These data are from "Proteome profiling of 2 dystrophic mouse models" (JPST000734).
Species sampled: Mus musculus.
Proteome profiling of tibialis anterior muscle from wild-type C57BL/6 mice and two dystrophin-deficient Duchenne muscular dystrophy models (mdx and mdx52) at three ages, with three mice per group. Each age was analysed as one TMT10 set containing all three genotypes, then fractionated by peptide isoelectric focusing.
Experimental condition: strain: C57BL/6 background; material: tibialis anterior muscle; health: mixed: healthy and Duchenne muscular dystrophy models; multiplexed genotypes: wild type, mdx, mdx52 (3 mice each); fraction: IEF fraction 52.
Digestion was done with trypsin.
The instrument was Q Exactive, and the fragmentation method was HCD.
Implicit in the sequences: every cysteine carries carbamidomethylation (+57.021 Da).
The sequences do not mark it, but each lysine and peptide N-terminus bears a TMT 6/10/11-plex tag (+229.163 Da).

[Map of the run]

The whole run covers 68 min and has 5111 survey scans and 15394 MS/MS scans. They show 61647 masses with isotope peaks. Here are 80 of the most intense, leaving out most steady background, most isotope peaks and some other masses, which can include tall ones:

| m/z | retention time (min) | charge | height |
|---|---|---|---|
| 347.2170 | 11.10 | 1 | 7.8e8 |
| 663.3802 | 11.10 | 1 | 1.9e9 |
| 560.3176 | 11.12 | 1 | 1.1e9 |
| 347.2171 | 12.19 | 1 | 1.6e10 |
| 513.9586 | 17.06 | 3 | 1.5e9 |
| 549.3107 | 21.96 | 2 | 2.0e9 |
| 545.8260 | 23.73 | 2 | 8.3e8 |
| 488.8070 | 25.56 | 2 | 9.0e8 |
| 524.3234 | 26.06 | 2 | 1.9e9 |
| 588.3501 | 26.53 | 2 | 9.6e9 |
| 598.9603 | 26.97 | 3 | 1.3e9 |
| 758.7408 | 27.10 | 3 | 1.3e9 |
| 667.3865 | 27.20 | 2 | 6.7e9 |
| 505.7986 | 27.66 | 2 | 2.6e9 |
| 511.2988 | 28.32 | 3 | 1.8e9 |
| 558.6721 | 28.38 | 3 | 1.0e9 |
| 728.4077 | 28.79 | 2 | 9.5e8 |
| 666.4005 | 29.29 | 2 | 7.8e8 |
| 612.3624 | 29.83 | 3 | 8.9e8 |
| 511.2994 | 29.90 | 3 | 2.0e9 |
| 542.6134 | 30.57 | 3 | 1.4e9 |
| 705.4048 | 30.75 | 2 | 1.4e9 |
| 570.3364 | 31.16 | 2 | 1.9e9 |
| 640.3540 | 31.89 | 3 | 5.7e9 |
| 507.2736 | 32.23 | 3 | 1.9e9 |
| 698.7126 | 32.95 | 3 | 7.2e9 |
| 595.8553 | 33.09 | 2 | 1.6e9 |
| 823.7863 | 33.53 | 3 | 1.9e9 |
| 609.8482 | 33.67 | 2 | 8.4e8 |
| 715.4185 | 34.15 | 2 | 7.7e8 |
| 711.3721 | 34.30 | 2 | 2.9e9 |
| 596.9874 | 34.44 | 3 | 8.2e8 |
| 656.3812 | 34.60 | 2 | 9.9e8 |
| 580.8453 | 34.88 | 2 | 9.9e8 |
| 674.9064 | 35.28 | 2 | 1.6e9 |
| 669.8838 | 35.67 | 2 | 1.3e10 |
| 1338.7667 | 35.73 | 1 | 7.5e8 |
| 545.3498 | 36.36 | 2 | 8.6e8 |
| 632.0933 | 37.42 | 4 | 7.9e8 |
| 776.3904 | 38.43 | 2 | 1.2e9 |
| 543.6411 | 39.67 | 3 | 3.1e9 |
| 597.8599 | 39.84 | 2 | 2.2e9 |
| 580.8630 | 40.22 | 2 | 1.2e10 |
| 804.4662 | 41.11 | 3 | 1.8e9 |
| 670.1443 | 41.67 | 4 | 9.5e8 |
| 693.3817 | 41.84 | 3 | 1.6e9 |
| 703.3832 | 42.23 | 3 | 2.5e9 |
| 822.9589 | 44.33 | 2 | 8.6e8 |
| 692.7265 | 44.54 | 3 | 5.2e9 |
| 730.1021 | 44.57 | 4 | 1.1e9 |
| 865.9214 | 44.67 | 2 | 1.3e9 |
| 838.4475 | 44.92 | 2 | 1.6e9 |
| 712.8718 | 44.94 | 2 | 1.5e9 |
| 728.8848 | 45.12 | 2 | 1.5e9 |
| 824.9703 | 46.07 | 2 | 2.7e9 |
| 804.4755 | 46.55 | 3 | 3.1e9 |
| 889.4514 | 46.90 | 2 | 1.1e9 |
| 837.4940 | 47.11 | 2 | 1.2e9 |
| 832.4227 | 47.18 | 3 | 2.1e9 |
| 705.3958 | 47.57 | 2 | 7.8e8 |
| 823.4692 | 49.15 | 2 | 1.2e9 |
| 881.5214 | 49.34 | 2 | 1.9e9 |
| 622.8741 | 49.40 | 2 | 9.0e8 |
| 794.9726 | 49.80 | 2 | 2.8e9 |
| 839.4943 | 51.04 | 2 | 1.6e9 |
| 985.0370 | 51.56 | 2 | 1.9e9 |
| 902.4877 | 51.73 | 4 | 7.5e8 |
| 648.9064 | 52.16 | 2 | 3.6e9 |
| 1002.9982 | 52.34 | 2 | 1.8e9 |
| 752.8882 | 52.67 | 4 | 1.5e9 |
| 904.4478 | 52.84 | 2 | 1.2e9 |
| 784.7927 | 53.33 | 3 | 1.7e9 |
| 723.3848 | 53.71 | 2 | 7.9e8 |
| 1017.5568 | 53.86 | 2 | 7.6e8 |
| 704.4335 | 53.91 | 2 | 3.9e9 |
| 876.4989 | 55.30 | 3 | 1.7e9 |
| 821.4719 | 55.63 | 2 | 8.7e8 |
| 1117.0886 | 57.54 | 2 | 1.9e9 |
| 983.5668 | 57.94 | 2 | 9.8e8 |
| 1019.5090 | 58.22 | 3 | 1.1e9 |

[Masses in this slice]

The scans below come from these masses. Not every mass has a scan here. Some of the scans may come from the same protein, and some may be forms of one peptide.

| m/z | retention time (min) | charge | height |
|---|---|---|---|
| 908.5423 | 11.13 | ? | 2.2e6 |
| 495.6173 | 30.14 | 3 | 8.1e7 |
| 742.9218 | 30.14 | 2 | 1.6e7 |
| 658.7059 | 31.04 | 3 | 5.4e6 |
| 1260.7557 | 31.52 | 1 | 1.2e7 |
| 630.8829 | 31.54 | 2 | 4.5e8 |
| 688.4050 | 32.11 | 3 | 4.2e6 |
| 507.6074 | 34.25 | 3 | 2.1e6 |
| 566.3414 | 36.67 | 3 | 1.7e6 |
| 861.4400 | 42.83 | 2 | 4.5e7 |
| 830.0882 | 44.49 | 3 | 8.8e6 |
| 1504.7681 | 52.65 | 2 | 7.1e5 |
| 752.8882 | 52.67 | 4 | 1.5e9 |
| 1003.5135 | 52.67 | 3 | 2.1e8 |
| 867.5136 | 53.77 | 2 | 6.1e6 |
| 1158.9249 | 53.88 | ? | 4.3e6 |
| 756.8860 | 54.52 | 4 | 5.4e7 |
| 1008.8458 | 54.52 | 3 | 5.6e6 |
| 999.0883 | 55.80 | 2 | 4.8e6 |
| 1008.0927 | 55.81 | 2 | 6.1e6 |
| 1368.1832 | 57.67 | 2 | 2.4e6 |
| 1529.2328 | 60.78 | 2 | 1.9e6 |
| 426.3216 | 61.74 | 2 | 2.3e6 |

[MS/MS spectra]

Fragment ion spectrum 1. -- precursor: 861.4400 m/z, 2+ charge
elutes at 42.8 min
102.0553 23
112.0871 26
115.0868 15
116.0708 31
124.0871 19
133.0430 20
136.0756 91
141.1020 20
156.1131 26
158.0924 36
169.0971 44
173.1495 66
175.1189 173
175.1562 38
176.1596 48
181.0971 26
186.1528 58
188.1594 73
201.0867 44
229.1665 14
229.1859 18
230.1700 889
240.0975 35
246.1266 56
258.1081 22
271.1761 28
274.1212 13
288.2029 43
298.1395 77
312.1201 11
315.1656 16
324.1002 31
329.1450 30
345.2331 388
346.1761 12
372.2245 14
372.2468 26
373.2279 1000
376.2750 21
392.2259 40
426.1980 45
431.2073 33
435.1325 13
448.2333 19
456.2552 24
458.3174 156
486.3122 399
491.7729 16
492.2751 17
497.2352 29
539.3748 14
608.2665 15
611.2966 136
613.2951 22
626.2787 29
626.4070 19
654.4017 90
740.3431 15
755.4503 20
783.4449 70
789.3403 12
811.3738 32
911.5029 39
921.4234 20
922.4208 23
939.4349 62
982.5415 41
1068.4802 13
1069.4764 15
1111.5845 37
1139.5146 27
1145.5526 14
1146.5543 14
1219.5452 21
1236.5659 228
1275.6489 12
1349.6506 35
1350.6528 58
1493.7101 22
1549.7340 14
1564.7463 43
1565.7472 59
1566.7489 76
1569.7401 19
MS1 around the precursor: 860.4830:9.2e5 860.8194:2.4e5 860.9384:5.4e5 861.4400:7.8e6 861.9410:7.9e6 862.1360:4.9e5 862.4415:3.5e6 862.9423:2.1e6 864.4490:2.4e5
First choice: E[Methyl]LPAEQAEYCIR
Assignment confidence: 90%
Could also be: nothing close
From: Alpha-actinin-3 (Actn3, O88990)
Assigned peaks:
373.2279	b1
230.1700	whole tag
486.3122	b2
345.2331	a1
1236.5659	y10
175.1189	y1
458.3174	a2
611.2966	y4
136.0756	imm Y
654.4017	b4
298.1395	PAE internal
783.4449	b5
939.4349	y7
1350.6528	y11 isotope
246.1266	CI-CO internal
426.1980	PAEQ internal
169.0971	PA internal
201.0867	AE internal
288.2029	y2
982.5415	b7
911.5029	b6
1111.5845	b8
158.0924	y1-NH3
240.0975	EQ-H2O internal
1349.6506	y11
431.2073	y3-NH3
811.3738	y6
324.1002	YC internal
329.1450	AEQ internal
497.2352	PAEQA internal
626.2787	PAEQAE internal
271.1761	y2-NH3
1139.5146	y9
112.0871	imm R-NH3
102.0553	imm E
922.4208	y7-H2O isotope
258.1081	EQ internal
1219.5452	y10-NH3
141.1020	PA-CO internal
755.4503	a5
133.0430	imm C(cam)
921.4234	y7-H2O
448.2333	y3
626.4070	a4
1069.4764	y8 isotope
740.3431	y5
274.1212	CI internal
1068.4802	y8

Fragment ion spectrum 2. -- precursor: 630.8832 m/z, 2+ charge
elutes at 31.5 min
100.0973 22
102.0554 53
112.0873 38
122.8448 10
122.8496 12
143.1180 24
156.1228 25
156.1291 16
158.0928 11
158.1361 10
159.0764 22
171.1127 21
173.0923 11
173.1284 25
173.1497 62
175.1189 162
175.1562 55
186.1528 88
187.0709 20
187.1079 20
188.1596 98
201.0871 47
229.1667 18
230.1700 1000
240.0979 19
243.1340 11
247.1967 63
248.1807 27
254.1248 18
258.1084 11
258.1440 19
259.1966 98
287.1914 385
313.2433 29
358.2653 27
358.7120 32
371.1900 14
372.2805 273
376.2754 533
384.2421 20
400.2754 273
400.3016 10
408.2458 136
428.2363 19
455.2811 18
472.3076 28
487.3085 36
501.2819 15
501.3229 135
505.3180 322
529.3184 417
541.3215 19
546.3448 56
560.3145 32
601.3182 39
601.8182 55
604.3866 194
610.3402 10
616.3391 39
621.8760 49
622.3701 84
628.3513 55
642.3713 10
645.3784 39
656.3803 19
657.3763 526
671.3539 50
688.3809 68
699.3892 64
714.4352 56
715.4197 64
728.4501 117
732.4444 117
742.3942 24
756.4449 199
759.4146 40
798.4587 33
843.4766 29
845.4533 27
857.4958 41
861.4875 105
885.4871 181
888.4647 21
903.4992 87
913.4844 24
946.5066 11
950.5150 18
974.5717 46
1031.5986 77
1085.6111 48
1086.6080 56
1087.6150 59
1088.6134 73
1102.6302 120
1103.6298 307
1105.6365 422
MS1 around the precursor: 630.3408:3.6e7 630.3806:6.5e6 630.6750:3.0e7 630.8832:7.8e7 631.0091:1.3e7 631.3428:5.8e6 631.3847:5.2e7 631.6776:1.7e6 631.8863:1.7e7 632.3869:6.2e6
First choice: GLEQVEK
Assignment confidence: 99%
Could also be: nothing close
From: Alpha-actinin-3 (Actn3, O88990)
Assigned peaks:
230.1700	whole tag
376.2754	y1
657.3763	b4
529.3184	b3
287.1914	b1
505.3180	y2
372.2805	a2
400.2754	b2
756.4449	b5
604.3866	y3
885.4871	b6
501.3229	a3
732.4444	y4
728.4501	a5
861.4875	y5
259.1966	a1
622.3701	p-NH3 2+
715.4197	y4-NH3
714.4352	y4-H2O
102.0554	imm E
621.8760	p-H2O 2+
974.5717	y6
857.4958	a6
487.3085	y2-H2O
843.4766	y5-H2O
358.2653	y1-H2O
240.0979	EQ-H2O internal
371.1900	LEQ internal
258.1084	EQ internal
243.1340	LE internal

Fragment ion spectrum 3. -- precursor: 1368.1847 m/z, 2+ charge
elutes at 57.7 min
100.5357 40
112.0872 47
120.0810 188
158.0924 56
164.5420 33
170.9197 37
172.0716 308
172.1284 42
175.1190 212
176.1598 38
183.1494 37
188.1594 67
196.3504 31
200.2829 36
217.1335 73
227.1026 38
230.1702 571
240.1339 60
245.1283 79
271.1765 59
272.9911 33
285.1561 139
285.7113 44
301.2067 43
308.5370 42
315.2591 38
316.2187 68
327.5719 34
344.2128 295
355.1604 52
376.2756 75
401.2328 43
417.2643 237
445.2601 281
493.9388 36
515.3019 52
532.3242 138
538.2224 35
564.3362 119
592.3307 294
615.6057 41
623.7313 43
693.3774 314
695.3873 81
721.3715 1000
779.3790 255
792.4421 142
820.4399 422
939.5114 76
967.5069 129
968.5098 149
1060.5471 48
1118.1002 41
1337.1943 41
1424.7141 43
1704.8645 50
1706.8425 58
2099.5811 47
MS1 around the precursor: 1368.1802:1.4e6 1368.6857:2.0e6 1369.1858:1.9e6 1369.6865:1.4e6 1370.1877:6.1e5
First choice: NTFEVFPM[Oxidation]TSSGAPISEYPFIR
Assignment confidence: 90%
Could also be: nothing close
From: Disco interacting protein 2 homolog C (Dip2c, E9PWR4)
Assigned peaks:
721.3715	b4
230.1702	whole tag
820.4399	b5
693.3774	a4
344.2128	b1
592.3307	b3
445.2601	b2
417.2643	a2
175.1190	y1
120.0810	imm F
968.5098	b6 isotope
792.4421	a5
532.3242	y4
967.5069	b6
564.3362	a3
695.3873	y5
245.1283	FP internal
939.5114	a6
217.1335	FP-CO internal
316.2187	a1
271.1765	y2-NH3
158.0924	y1-NH3
515.3019	y4-NH3
1704.8645	y16-CH4SO
112.0872	imm R-NH3

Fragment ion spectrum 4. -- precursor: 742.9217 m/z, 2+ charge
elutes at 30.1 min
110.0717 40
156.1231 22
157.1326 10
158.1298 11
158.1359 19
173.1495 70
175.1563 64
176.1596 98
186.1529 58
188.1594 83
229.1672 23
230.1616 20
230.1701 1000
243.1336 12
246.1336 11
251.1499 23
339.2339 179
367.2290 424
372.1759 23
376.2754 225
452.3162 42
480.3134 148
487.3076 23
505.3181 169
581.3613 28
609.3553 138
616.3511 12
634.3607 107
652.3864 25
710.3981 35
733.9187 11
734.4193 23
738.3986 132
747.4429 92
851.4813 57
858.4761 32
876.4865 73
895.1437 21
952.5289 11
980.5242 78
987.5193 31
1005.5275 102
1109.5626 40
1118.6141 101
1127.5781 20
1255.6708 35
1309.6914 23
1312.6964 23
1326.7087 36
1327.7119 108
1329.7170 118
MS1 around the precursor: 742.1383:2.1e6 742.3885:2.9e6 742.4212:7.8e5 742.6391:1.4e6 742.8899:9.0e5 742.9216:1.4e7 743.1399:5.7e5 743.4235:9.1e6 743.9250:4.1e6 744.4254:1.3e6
First choice: HLEELEEK
Assignment confidence: 99%
Could also be: nothing close
From: Ras GTPase-activating protein-binding protein 2 (G3bp2, P97379)
Assigned peaks:
230.1701	whole tag
367.2290	b1
376.2754	y1
339.2339	a1
505.3181	y2
480.3134	b2
609.3553	b3
738.3986	b4
634.3607	y3
1005.5275	y6
1118.6141	y7
747.4429	y4
980.5242	b6
876.4865	y5
851.4813	b5
452.3162	a2
110.0717	imm H
1109.5626	b7
710.3981	a4
858.4761	y5-H2O
987.5193	y6-H2O
581.3613	a3
487.3076	y2-H2O
372.1759	LEE internal
616.3511	y3-H2O
243.1336	LE internal
952.5289	a6
733.9187	p-H2O 2+

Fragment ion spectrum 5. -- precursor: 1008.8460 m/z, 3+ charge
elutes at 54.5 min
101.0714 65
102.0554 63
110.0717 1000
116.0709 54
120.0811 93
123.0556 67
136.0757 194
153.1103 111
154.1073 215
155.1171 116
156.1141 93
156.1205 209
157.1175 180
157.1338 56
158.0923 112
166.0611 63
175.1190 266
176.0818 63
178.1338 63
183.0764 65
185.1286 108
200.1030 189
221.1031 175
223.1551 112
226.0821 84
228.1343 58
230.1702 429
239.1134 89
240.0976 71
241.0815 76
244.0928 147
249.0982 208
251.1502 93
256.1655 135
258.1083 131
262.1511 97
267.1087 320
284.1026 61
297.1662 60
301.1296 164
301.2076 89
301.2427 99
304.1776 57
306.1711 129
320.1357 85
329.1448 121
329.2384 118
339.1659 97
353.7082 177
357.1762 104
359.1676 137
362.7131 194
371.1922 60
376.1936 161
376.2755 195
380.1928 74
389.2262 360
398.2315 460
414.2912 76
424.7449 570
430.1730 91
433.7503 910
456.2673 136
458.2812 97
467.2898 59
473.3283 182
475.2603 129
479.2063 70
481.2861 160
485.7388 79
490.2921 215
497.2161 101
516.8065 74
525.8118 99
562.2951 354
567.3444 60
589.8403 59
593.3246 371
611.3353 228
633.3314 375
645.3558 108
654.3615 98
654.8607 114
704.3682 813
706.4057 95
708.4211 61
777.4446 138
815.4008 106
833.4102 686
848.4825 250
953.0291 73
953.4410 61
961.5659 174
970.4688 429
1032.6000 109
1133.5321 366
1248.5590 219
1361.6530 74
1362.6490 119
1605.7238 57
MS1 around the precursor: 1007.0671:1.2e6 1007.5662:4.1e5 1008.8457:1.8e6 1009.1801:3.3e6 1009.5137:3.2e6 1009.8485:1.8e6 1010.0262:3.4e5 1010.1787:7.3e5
First choice: VEH[Oxidation]IAALAQELNELDYHEAASVNSR
Assignment confidence: 90%
Could also be: nothing close
From: Alpha-actinin-3 (Actn3, O88990)
Assigned peaks:
110.0717	imm H
433.7503	b6 2+
704.3682	y7
833.4102	y8
424.7449	b6-H2O 2+
398.2315	b5 2+
230.1702	whole tag
970.4688	y9
633.3314	y6
593.3246	b3-H2O
1133.5321	y10
389.2262	b5-H2O 2+
562.2951	y5
267.1087	HE internal
175.1190	y1
848.4825	b6-H2O
611.3353	b3
1248.5590	y11
490.2921	b7 2+
249.0982	HE-H2O internal
362.7131	b4 2+
136.0757	imm Y
200.1030	AQ internal
353.7082	b4-H2O 2+
961.5659	b7-H2O
301.1296	YH internal
376.1936	y3
481.2861	b7-H2O 2+
244.0928	NE internal
777.4446	b5-H2O
359.1676	y3-NH3
256.1655	IAA internal
258.1083	QE internal
306.1711	b3 2+
475.2603	y4
329.1448	AQE internal
1362.6490	y12 isotope
329.2384	b1
654.8607	b10 2+ isotope
158.0923	y1-NH3
1032.6000	b8-H2O
185.1286	IA internal
645.3558	b10-H2O 2+
815.4008	y8-H2O
357.1762	ELN internal
301.2427	a1
525.8118	b8 2+
654.3615	b10 2+
339.1659	ELN-H2O internal
458.2812	b2
262.1511	y2
706.4057	b4-H2O
430.1730	YHE internal
239.1134	HE-CO internal
226.0821	NE-H2O internal
485.7388	y9 2+
1361.6530	y12
516.8065	b8-H2O 2+
240.0976	QE-H2O internal
101.0714	imm Q
102.0554	imm E
953.4410	y9-NH3
371.1922	QEL internal
297.1662	b3-H2O 2+
589.8403	b9 2+
228.1343	LN internal
157.1338	IA-CO internal

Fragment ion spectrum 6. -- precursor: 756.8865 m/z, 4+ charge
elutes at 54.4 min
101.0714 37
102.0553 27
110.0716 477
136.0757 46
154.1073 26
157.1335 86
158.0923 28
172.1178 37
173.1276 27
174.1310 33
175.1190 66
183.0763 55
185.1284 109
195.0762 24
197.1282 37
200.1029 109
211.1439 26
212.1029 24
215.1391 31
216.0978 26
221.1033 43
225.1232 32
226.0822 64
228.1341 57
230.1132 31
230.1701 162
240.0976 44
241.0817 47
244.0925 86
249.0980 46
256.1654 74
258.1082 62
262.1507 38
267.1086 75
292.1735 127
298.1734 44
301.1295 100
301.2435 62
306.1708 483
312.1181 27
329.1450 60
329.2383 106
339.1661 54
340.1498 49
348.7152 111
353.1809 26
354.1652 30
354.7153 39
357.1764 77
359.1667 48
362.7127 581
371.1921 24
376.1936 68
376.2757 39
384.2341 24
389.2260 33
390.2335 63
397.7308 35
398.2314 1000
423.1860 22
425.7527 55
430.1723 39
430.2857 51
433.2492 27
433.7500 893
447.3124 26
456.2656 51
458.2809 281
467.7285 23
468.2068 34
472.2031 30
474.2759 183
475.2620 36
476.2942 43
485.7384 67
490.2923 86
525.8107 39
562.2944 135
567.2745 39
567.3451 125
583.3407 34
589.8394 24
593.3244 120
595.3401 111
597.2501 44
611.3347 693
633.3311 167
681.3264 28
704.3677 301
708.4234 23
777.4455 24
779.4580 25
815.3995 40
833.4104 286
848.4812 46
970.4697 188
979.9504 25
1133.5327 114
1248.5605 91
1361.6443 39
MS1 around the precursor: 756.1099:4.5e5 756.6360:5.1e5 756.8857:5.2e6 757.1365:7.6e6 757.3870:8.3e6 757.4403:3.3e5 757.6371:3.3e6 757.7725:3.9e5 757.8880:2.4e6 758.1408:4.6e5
The same neutral mass and time as scan 5, whose y6, y7, y8, y9, y9 2+, y10, y11 and y12 are here too. So it is probably the same peptide, although on its own this scan gives no match.
First choice: no reliable match

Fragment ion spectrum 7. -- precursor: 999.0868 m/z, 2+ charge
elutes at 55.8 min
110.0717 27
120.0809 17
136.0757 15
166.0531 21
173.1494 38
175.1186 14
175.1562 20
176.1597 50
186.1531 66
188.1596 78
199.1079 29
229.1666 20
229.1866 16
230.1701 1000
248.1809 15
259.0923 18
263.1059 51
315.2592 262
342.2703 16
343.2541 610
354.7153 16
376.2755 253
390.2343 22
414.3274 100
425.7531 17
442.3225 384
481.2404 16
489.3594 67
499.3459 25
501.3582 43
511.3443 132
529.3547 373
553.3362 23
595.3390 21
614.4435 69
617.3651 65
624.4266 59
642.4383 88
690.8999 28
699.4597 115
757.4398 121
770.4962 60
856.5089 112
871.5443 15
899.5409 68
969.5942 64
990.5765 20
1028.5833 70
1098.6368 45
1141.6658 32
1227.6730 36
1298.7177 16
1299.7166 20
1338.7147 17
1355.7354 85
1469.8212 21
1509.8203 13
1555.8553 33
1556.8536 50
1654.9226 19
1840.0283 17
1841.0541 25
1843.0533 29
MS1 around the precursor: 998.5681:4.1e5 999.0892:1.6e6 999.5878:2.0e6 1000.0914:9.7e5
First choice: LVSIGAEEIVD[Dehydrated]GNLK
Assignment confidence: 85%
Could also be: nothing close
From: Alpha-actinin-3 (Actn3, O88990)
Assigned peaks:
230.1701	whole tag
343.2541	b1
442.3225	b2
529.3547	b3
315.2592	a1
376.2755	y1
511.3443	b3-H2O
757.4398	y5
699.4597	b5
856.5089	y6
414.3274	a2
642.4383	b4
1355.7354	y11
1028.5833	b8
614.4435	a4
899.5409	b7
489.3594	y2
969.5942	y7
770.4962	b6
624.4266	b4-H2O
1556.8536	y13 isotope
1098.6368	y8
501.3582	a3
1227.6730	y9
1555.8553	y13
1141.6658	b9
990.5765	p-NH3 2+
1299.7166	y10 isotope
1654.9226	y14
259.0923	EE internal
1338.7147	y11-NH3
1298.7177	y10
871.5443	a7

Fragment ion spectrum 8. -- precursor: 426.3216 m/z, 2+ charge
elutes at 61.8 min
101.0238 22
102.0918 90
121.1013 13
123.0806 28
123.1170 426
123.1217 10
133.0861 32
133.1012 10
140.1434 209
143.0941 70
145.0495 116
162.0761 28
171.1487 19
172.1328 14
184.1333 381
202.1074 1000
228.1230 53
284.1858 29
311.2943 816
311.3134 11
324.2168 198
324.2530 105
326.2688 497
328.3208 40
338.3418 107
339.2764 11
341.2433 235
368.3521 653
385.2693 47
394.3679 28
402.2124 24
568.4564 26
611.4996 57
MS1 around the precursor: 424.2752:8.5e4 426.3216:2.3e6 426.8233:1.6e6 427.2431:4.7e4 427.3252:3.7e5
First choice: unknown

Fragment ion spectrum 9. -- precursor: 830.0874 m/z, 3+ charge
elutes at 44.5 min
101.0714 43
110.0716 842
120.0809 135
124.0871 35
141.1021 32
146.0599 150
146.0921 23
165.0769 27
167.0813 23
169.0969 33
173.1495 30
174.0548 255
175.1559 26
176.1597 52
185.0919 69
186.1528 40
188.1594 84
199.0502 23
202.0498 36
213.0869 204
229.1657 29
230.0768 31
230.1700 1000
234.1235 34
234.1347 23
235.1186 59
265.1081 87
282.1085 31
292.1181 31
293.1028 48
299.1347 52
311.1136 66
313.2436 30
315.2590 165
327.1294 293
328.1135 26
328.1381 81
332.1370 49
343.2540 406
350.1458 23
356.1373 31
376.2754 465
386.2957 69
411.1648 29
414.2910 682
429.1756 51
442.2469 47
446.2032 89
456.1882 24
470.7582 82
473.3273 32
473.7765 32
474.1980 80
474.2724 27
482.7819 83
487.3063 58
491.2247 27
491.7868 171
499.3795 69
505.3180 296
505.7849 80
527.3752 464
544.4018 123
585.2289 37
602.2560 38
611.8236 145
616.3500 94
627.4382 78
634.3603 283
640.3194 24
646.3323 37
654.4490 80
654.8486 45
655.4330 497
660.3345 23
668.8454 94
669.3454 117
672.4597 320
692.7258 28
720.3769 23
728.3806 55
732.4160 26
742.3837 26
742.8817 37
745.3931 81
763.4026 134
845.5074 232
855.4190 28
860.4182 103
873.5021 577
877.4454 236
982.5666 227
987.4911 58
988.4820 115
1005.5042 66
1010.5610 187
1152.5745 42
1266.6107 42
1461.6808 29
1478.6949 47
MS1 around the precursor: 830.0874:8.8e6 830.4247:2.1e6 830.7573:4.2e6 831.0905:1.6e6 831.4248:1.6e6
First choice: LALQW[Dioxidation]HPDNFQNEEEK
Assignment confidence: 90%
Could also be: nothing close
From: DnaJ homolog subfamily C member 3 (Dnajc3, Q91YW3)
Assigned peaks:
230.1700	whole tag
110.0716	imm H
414.2910	b2
873.5021	b5
655.4330	b4
376.2754	y1
527.3752	b3
343.2540	b1
505.3180	y2
327.1294	PDN internal
634.3603	y3
877.4454	y5
845.5074	a5
982.5666	a6
213.0869	PD internal
1010.5610	b6
315.2590	a1
611.8236	b8 2+
120.0809	imm F
763.4026	y4
669.3454	b9 2+ isotope
988.4820	y6-NH3
860.4182	y5-NH3
616.3500	y3-H2O
668.8454	b9 2+
328.1381	W[Dioxidation]H-CO internal
745.3931	y4-H2O
505.7849	b6 2+
474.1980	PDNF internal
627.4382	a4
386.2957	a2
499.3795	a3
185.0919	PD-CO internal
1005.5042	y6
235.1186	HP internal
987.4911	y6-H2O
487.3063	y2-H2O
1478.6949	y10
101.0714	imm Q
1266.6107	y8
1152.5745	y7
602.2560	PDNFQ internal
742.8817	b10 2+ isotope
230.0768	DN internal
356.1373	W[Dioxidation]H internal
1461.6808	y10-NH3
742.3837	b10 2+
350.1458	HPD internal
660.3345	b9-NH3 2+

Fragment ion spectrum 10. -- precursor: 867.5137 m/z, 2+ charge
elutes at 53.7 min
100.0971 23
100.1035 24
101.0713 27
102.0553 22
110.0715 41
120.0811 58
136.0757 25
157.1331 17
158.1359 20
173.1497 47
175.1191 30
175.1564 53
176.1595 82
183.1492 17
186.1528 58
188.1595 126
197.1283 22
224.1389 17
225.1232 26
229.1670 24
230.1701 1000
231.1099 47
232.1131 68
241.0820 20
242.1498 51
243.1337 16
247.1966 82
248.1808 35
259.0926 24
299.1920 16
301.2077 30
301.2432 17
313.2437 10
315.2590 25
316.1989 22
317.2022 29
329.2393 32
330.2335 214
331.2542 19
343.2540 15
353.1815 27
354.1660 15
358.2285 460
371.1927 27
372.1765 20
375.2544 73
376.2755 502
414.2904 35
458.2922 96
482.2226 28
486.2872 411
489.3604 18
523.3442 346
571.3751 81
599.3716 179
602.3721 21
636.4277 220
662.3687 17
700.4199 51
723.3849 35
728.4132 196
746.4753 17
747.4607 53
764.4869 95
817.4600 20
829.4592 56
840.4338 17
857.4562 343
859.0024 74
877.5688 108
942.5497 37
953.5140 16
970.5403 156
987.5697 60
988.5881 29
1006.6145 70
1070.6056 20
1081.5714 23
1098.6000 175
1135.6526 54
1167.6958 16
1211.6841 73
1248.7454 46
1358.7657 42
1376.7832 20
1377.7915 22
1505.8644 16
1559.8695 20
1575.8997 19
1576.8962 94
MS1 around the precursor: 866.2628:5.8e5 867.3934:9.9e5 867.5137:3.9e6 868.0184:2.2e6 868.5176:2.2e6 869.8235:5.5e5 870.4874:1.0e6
First choice: QQLEELQLFK
Assignment confidence: 99%
Could also be: nothing close
From: Pseudouridylate synthase 7 homolog (Pus7, Q91VU7)
Assigned peaks:
230.1701	whole tag
376.2755	y1
358.2285	b1
486.2872	b2
523.3442	y2
857.4562	b5
636.4277	y3
330.2335	a1
728.4132	b4
599.3716	b3
1098.6000	b7
970.5403	b6
877.5688	y5
458.2922	a2
764.4869	y4
571.3751	a3
859.0024	p-NH3 2+
1211.6841	b8
1006.6145	y6
120.0811	imm F
829.4592	a5
1135.6526	y7
747.4607	y4-NH3
242.1498	QL internal
700.4199	a4
1248.7454	y8
942.5497	a6
371.1927	QLE internal
101.0713	imm Q
353.1815	QLE-H2O internal
225.1232	LE-H2O internal
259.0926	EE internal
1081.5714	b7-NH3
102.0553	imm E
372.1765	LEE internal
241.0820	EE-H2O internal
1070.6056	a7
746.4753	y4-H2O
840.4338	b5-NH3
243.1337	LE internal
953.5140	b6-NH3
354.1660	LEE-H2O internal

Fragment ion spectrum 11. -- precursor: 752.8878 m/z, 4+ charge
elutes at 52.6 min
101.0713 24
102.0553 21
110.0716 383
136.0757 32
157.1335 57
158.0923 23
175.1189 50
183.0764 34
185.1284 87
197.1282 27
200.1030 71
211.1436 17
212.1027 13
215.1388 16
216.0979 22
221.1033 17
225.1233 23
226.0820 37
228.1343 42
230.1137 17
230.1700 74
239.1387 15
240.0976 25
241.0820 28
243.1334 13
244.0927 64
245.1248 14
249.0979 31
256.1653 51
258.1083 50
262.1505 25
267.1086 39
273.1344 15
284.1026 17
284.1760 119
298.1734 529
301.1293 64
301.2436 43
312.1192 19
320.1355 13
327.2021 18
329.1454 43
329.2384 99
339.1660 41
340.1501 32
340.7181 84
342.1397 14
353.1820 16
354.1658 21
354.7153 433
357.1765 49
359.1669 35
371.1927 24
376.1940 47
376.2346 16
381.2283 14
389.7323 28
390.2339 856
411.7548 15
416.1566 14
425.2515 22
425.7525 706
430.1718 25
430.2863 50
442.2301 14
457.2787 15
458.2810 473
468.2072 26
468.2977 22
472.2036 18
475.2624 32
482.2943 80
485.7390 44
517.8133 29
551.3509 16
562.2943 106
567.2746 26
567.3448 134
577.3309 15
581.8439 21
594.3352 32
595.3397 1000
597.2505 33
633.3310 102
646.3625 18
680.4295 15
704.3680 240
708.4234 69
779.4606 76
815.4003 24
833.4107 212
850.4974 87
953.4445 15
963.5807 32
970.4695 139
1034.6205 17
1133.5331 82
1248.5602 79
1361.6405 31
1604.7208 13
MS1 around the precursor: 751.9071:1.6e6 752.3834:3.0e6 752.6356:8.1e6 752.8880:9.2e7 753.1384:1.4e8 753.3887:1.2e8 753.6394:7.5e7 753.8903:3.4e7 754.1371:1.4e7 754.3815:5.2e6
Compared with scan 5, this peptide measures about 15.99 Da lighter. Shared peaks include that scan's y6, y7, y8, y9, y9 2+, y10, y11 and y12. Shifted by that mass, divided by the ion's charge: that scan's b3 to 595.3397, b3 2+ to 298.1734, b4 2+ to 354.7153, b5 2+ to 390.2339, b6 2+ to 425.7525.
First choice: VEHIAALAQELNELDYHEAASVNSR
Assignment confidence: 99%
Could also be: nothing close
From: Alpha-actinin-3 (Actn3, O88990)
Assigned peaks:
595.3397	b3
390.2339	b5 2+
425.7525	b6 2+
298.1734	b3 2+
458.2810	b2
354.7153	b4 2+
110.0716	imm H
704.3680	y7
833.4107	y8
970.4695	y9
567.3448	a3
562.2943	y5
633.3310	y6
329.2384	b1
185.1284	IA internal
850.4974	b6
1133.5331	y10
482.2943	b7 2+
1248.5602	y11
779.4606	b5
230.1700	whole tag
200.1030	AQ internal
708.4234	b4
301.1293	YH internal
244.0927	NE internal
157.1335	IA-CO internal
256.1653	IAA internal
175.1189	y1
258.1083	QE internal
430.2863	a2
357.1765	ELN internal
376.1940	y3
485.7390	y9 2+
301.2436	a1
329.1454	AQE internal
228.1343	LN internal
339.1660	ELN-H2O internal
267.1086	EH internal
226.0820	NE-H2O internal
359.1669	y3-NH3
136.0757	imm Y
475.2624	y4
963.5807	b7
1361.6405	y12
249.0979	EH-H2O internal
517.8133	b8 2+
567.2746	y10 2+
262.1505	y2
240.0976	QE-H2O internal
430.1718	YHE internal
815.4003	y8-H2O
101.0713	imm Q
371.1927	QEL internal
158.0923	y1-NH3
225.1233	EL-H2O internal
216.0979	NE-CO internal
102.0553	imm E
581.8439	b9 2+
472.2036	NELD internal
327.2021	AALA internal
646.3625	b10 2+
1034.6205	b8
230.1137	AAS internal
215.1388	EL-CO internal
353.1820	QEL-H2O internal
577.3309	b3-H2O
273.1344	y5-NH3 2+
680.4295	a4
953.4445	y9-NH3
381.2283	b5-H2O 2+
416.1566	DYH internal
245.1248	y2-NH3
442.2301	LAQE internal
1604.7208	y14
212.1027	AAS-H2O internal
243.1334	EL internal

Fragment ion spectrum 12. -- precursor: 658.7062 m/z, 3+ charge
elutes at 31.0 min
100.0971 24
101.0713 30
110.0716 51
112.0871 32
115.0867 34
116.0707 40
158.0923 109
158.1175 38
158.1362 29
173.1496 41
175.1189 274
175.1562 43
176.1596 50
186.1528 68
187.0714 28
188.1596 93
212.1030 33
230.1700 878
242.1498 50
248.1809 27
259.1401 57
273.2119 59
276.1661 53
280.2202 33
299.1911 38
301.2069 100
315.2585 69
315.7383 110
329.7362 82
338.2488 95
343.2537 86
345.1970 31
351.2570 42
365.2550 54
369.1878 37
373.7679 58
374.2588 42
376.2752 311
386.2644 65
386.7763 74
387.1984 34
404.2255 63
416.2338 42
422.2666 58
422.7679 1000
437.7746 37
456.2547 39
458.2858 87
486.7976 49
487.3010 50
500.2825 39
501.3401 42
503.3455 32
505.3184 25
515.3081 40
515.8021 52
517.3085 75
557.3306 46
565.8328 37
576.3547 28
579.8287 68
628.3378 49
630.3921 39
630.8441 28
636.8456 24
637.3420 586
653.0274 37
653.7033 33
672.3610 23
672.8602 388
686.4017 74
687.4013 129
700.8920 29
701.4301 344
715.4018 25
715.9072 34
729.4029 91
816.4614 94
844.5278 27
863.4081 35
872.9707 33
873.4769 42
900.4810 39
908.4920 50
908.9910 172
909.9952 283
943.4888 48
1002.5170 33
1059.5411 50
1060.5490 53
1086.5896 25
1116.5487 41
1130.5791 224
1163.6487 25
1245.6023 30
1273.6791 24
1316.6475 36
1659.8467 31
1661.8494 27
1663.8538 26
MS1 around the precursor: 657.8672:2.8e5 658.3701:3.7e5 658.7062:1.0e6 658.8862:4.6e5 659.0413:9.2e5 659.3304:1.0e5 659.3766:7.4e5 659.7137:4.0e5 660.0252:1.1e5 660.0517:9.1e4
First choice: AKADAGGEDAILQTR
Assignment confidence: 99%
Could also be: nothing close
From: Ubiquitin-like-conjugating enzyme ATG3 (Atg3, Q9CPX6)
Assigned peaks:
422.7679	b4 2+
230.1700	whole tag
637.3420	b9 2+
672.8602	b10 2+
701.4301	y6
175.1189	y1
1130.5791	y11
158.0923	y1-NH3
301.2069	b1
816.4614	y7
729.4029	b11 2+
458.2858	b5 2+
329.7362	b2 2+
517.3085	y4
579.8287	b8 2+
404.2255	y3
273.2119	a1
259.1401	y2-NH3
365.2550	b3 2+
276.1661	y2
1060.5490	y10 isotope
242.1498	LQ internal
487.3010	b6 2+ isotope
1059.5411	y10
486.7976	b6 2+
628.3378	b9-H2O 2+
515.3081	b7 2+
500.2825	y4-NH3
630.3921	y5
653.0274	p-NH3 3+
1316.6475	y13
387.1984	y3-NH3
1002.5170	y9
112.0871	imm R-NH3
101.0713	imm Q
1245.6023	y12
187.0714	AD internal
844.5278	b4
1273.6791	b9

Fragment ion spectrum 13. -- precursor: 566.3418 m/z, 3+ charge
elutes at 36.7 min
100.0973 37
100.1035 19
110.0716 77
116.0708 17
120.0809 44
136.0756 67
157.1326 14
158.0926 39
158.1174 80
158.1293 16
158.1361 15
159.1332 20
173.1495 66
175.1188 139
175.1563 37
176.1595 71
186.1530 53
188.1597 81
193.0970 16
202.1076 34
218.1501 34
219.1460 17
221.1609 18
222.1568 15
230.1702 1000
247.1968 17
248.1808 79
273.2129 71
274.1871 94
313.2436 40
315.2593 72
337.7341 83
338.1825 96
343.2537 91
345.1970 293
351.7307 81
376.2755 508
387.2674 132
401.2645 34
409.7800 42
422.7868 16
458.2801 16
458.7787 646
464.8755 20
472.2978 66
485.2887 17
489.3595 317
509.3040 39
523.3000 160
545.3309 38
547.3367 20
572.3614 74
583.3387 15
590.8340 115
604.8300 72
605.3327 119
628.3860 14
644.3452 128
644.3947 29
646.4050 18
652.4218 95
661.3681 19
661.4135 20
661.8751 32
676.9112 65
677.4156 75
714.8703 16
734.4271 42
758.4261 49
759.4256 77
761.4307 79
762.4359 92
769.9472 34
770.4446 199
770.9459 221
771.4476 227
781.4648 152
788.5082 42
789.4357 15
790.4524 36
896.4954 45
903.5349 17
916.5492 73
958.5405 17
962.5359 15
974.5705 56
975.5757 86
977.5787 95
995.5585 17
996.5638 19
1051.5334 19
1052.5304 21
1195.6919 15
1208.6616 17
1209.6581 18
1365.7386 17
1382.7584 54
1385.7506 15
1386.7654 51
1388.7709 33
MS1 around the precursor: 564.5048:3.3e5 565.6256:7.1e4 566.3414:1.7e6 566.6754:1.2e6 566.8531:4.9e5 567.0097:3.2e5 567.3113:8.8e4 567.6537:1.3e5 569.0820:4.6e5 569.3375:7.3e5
First choice: DKVDEYIK
Assignment confidence: 99%
Could also be: nothing close
From: NEDD8-conjugating enzyme UBE2F (Ube2f, Q9CY34)
Assigned peaks:
230.1702	whole tag
458.7787	b4 2+
376.2755	y1
489.3595	y2
345.1970	b1
523.3000	b5 2+
781.4648	y4
652.4218	y3
351.7307	b2 2+
677.4156	y7 2+ isotope
572.3614	KVD internal
916.5492	b4
604.8300	b6 2+
136.0756	imm Y
676.9112	y7 2+
896.4954	y5
401.2645	b3 2+
661.3681	b7 2+
996.5638	y6 isotope
1209.6581	b6 isotope
995.5585	y6
1208.6616	b6

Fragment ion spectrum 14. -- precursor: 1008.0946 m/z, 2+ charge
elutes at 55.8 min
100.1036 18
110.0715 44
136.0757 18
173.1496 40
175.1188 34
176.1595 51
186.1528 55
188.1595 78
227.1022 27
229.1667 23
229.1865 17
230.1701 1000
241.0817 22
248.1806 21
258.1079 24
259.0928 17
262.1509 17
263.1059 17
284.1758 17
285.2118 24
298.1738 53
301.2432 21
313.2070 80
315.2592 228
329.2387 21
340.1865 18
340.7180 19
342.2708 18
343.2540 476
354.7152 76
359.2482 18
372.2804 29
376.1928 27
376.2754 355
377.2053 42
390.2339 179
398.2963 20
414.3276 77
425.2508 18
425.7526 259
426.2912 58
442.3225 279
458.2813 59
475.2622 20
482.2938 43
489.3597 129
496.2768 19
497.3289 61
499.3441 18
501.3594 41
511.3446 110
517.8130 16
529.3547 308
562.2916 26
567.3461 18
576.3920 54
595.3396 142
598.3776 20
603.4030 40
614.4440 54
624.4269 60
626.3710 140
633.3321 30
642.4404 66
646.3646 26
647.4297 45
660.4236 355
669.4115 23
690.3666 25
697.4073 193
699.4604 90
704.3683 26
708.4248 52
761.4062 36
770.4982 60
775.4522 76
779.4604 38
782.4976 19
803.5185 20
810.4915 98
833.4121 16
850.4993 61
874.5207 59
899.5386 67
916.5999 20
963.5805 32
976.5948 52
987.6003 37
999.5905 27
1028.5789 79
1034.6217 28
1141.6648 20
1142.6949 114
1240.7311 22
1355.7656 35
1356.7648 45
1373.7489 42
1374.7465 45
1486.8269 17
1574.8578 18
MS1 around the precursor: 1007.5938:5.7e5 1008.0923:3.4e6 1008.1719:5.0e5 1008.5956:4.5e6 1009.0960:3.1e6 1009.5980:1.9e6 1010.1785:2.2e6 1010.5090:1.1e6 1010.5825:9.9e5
Against scan 7, this peptide measures about 18.02 Da heavier. Recurring here: scan 7's b4, b5, b6, b7, b8, b9, y1 and y2. Shifted by that mass: that scan's y5 to 775.4522, y6 to 874.5207, y7 to 987.6003, y11 to 1373.7489.
First choice: LVSIGAEEIVDGNLK
Assignment confidence: 99%
Could also be: nothing close
From: Alpha-actinin-3 (Actn3, O88990)
Assigned peaks:
230.1701	whole tag
343.2540	b1
376.2754	y1
660.4236	y4
529.3547	b3
442.3225	b2
315.2592	a1
489.3597	y2
511.3446	b3-H2O
699.4604	b5
1028.5789	b8
414.3276	a2
775.4522	y5
899.5386	b7
642.4404	b4
624.4269	b4-H2O
770.4982	b6
874.5207	y6
614.4440	a4
1356.7648	b11 isotope
1374.7465	y11 isotope
1373.7489	y11
501.3594	a3
603.4030	y3
987.6003	y7
1355.7656	b11
258.1079	GAE internal
241.0817	EE-H2O internal
1240.7311	b10
1141.6648	b9
359.2482	y1-NH3
1486.8269	y12
259.0928	EE internal

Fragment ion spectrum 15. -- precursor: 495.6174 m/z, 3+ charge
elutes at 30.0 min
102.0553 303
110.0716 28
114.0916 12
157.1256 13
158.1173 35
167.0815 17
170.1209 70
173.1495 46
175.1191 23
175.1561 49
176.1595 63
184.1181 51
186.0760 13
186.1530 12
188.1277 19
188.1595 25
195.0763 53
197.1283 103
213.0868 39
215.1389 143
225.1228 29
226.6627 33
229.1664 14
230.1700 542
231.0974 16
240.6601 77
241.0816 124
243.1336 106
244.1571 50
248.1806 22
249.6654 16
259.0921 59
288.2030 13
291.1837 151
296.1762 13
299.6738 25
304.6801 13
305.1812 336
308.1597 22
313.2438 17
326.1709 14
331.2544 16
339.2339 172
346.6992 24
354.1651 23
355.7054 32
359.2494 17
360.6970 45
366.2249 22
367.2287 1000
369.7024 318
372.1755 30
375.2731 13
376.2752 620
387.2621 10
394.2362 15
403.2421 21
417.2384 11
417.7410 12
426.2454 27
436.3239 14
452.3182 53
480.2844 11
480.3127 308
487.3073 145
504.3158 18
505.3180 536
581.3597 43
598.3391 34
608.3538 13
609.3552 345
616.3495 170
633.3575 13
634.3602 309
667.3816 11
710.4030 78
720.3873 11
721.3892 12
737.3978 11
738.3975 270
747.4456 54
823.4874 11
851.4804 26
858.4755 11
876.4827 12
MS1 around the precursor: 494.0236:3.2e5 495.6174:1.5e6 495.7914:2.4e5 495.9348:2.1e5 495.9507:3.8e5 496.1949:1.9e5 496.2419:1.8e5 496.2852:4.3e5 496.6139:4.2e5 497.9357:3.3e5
The same neutral mass as scan 4, in a different charge state and at about the same time. The peaks in common include that scan's b3, b4, b5, y1, y2, y3, y4 and y5.
First choice: HLEELEEK
Assignment confidence: 99%
Could also be: nothing close
From: Ras GTPase-activating protein-binding protein 2 (G3bp2, P97379)
Assigned peaks:
367.2287	b1
376.2752	y1
230.1700	whole tag
505.3180	y2
609.3552	b3
305.1812	b3 2+
369.7024	b4 2+
634.3602	y3
480.3127	b2
102.0553	imm E
738.3975	b4
339.2339	a1
616.3495	y3-H2O
487.3073	y2-H2O
215.1389	LE-CO internal
241.0816	EE-H2O internal
243.1336	LE internal
710.4030	a4
240.6601	b2 2+
259.0921	EE internal
747.4456	y4
452.3182	a2
184.1181	b1 2+
244.1571	y2-H2O 2+
360.6970	b4-H2O 2+
581.3597	a3
372.1755	LEE internal
225.1228	LE-H2O internal
110.0716	imm H
426.2454	b5 2+
851.4804	b5
354.1651	LEE-H2O internal
359.2494	y1-NH3
231.0974	EE-CO internal
296.1762	b3-H2O 2+
876.4827	y5
858.4755	y5-H2O
720.3873	b4-H2O
823.4874	a5
417.2384	b5-H2O 2+

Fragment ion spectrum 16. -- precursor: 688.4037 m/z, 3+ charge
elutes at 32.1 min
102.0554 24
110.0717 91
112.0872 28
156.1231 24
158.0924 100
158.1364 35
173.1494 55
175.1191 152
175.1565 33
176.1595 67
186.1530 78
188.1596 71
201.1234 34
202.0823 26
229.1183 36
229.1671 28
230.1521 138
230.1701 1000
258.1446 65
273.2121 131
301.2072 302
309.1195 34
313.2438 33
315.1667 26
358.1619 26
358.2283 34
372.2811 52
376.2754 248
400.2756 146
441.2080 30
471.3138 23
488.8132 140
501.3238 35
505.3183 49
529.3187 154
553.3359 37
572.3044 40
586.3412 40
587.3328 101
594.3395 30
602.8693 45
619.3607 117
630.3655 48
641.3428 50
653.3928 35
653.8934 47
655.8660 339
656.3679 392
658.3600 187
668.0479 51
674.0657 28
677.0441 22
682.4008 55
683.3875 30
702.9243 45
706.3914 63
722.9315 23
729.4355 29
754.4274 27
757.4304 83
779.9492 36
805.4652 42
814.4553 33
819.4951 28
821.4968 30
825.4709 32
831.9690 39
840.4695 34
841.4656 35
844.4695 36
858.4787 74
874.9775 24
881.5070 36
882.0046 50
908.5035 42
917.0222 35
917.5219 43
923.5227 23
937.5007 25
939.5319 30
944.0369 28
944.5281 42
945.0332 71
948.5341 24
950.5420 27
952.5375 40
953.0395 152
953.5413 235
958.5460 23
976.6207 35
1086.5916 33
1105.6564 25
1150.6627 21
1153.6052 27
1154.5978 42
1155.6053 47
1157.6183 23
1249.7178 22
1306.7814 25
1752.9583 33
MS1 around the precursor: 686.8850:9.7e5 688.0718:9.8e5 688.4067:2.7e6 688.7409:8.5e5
First choice: AVEEVTVEKNEK with an M+1 precursor
Assignment confidence: 99%
Could also be: nothing close
From: Tight junction protein 1 (Tjp1, P39447)
Assigned peaks:
230.1701	whole tag
301.2072	b1
376.2754	y1
658.3600	b4
529.3187	b3
400.2756	b2
488.8132	y4 2+
273.2121	a1
619.3607	y3
757.4304	b5
858.4787	b6
682.4008	p-NH3 3+
372.2811	a2
882.0046	y11 2+ isotope
505.3183	y2
630.3655	a4
653.8934	y7 2+ isotope
702.9243	y8 2+
602.8693	y6 2+
831.9690	y10 2+
553.3359	y5 2+
881.5070	y11 2+
653.3928	y7 2+
501.3238	a3
841.4656	b6-H2O isotope
976.6207	y4
840.4695	b6-H2O
1086.5916	b8
939.5319	b7-H2O
729.4355	a5
358.1619	VEE internal
1105.6564	y5
102.0554	imm E

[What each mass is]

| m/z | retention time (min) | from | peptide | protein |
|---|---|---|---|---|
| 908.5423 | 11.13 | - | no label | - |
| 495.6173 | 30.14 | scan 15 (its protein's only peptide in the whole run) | HLEELEEK | G3bp2 (rests on one peptide) |
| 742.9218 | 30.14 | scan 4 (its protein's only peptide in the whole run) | HLEELEEK | G3bp2 (rests on one peptide) |
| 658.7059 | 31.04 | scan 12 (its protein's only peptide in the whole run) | AKADAGGEDAILQTR | Atg3 (rests on one peptide) |
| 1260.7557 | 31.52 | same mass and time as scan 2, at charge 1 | GLEQVEK | Actn3 |
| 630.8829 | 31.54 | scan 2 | GLEQVEK | Actn3 |
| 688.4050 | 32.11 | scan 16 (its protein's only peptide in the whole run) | AVEEVTVEKNEK with an M+1 precursor | Tjp1 (rests on one peptide) |
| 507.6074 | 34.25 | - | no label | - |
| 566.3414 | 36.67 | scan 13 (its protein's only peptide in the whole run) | DKVDEYIK | Ube2f (rests on one peptide) |
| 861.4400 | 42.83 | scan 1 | E[Methyl]LPAEQAEYCIR | Actn3 |
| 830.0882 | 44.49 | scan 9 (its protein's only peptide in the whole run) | LALQW[Dioxidation]HPDNFQNEEEK | Dnajc3 (rests on one peptide) |
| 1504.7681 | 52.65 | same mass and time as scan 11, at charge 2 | VEHIAALAQELNELDYHEAASVNSR | Actn3 |
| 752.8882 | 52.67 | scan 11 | VEHIAALAQELNELDYHEAASVNSR | Actn3 |
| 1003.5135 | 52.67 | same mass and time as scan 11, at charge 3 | VEHIAALAQELNELDYHEAASVNSR | Actn3 |
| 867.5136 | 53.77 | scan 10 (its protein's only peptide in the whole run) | QQLEELQLFK | Pus7 (rests on one peptide) |
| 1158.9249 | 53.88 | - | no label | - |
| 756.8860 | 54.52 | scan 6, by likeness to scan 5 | VEH[Oxidation]IAALAQELNELDYHEAASVNSR | Actn3 |
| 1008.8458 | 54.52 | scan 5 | VEH[Oxidation]IAALAQELNELDYHEAASVNSR | Actn3 |
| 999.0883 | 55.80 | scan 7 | LVSIGAEEIVD[Dehydrated]GNLK | Actn3 |
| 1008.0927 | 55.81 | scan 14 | LVSIGAEEIVDGNLK | Actn3 |
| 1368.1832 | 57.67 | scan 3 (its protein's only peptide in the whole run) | NTFEVFPM[Oxidation]TSSGAPISEYPFIR | Dip2c (rests on one peptide) |
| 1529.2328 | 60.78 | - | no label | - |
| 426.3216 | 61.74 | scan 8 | no label | - |

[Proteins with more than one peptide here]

- Scans 1, 2, 5, 7, 11 and 14: 4 peptides of Alpha-actinin-3 (Actn3, O88990). These scans cover residues 120-134, 383-389, 464-488 and 859-870 of its 900 residues.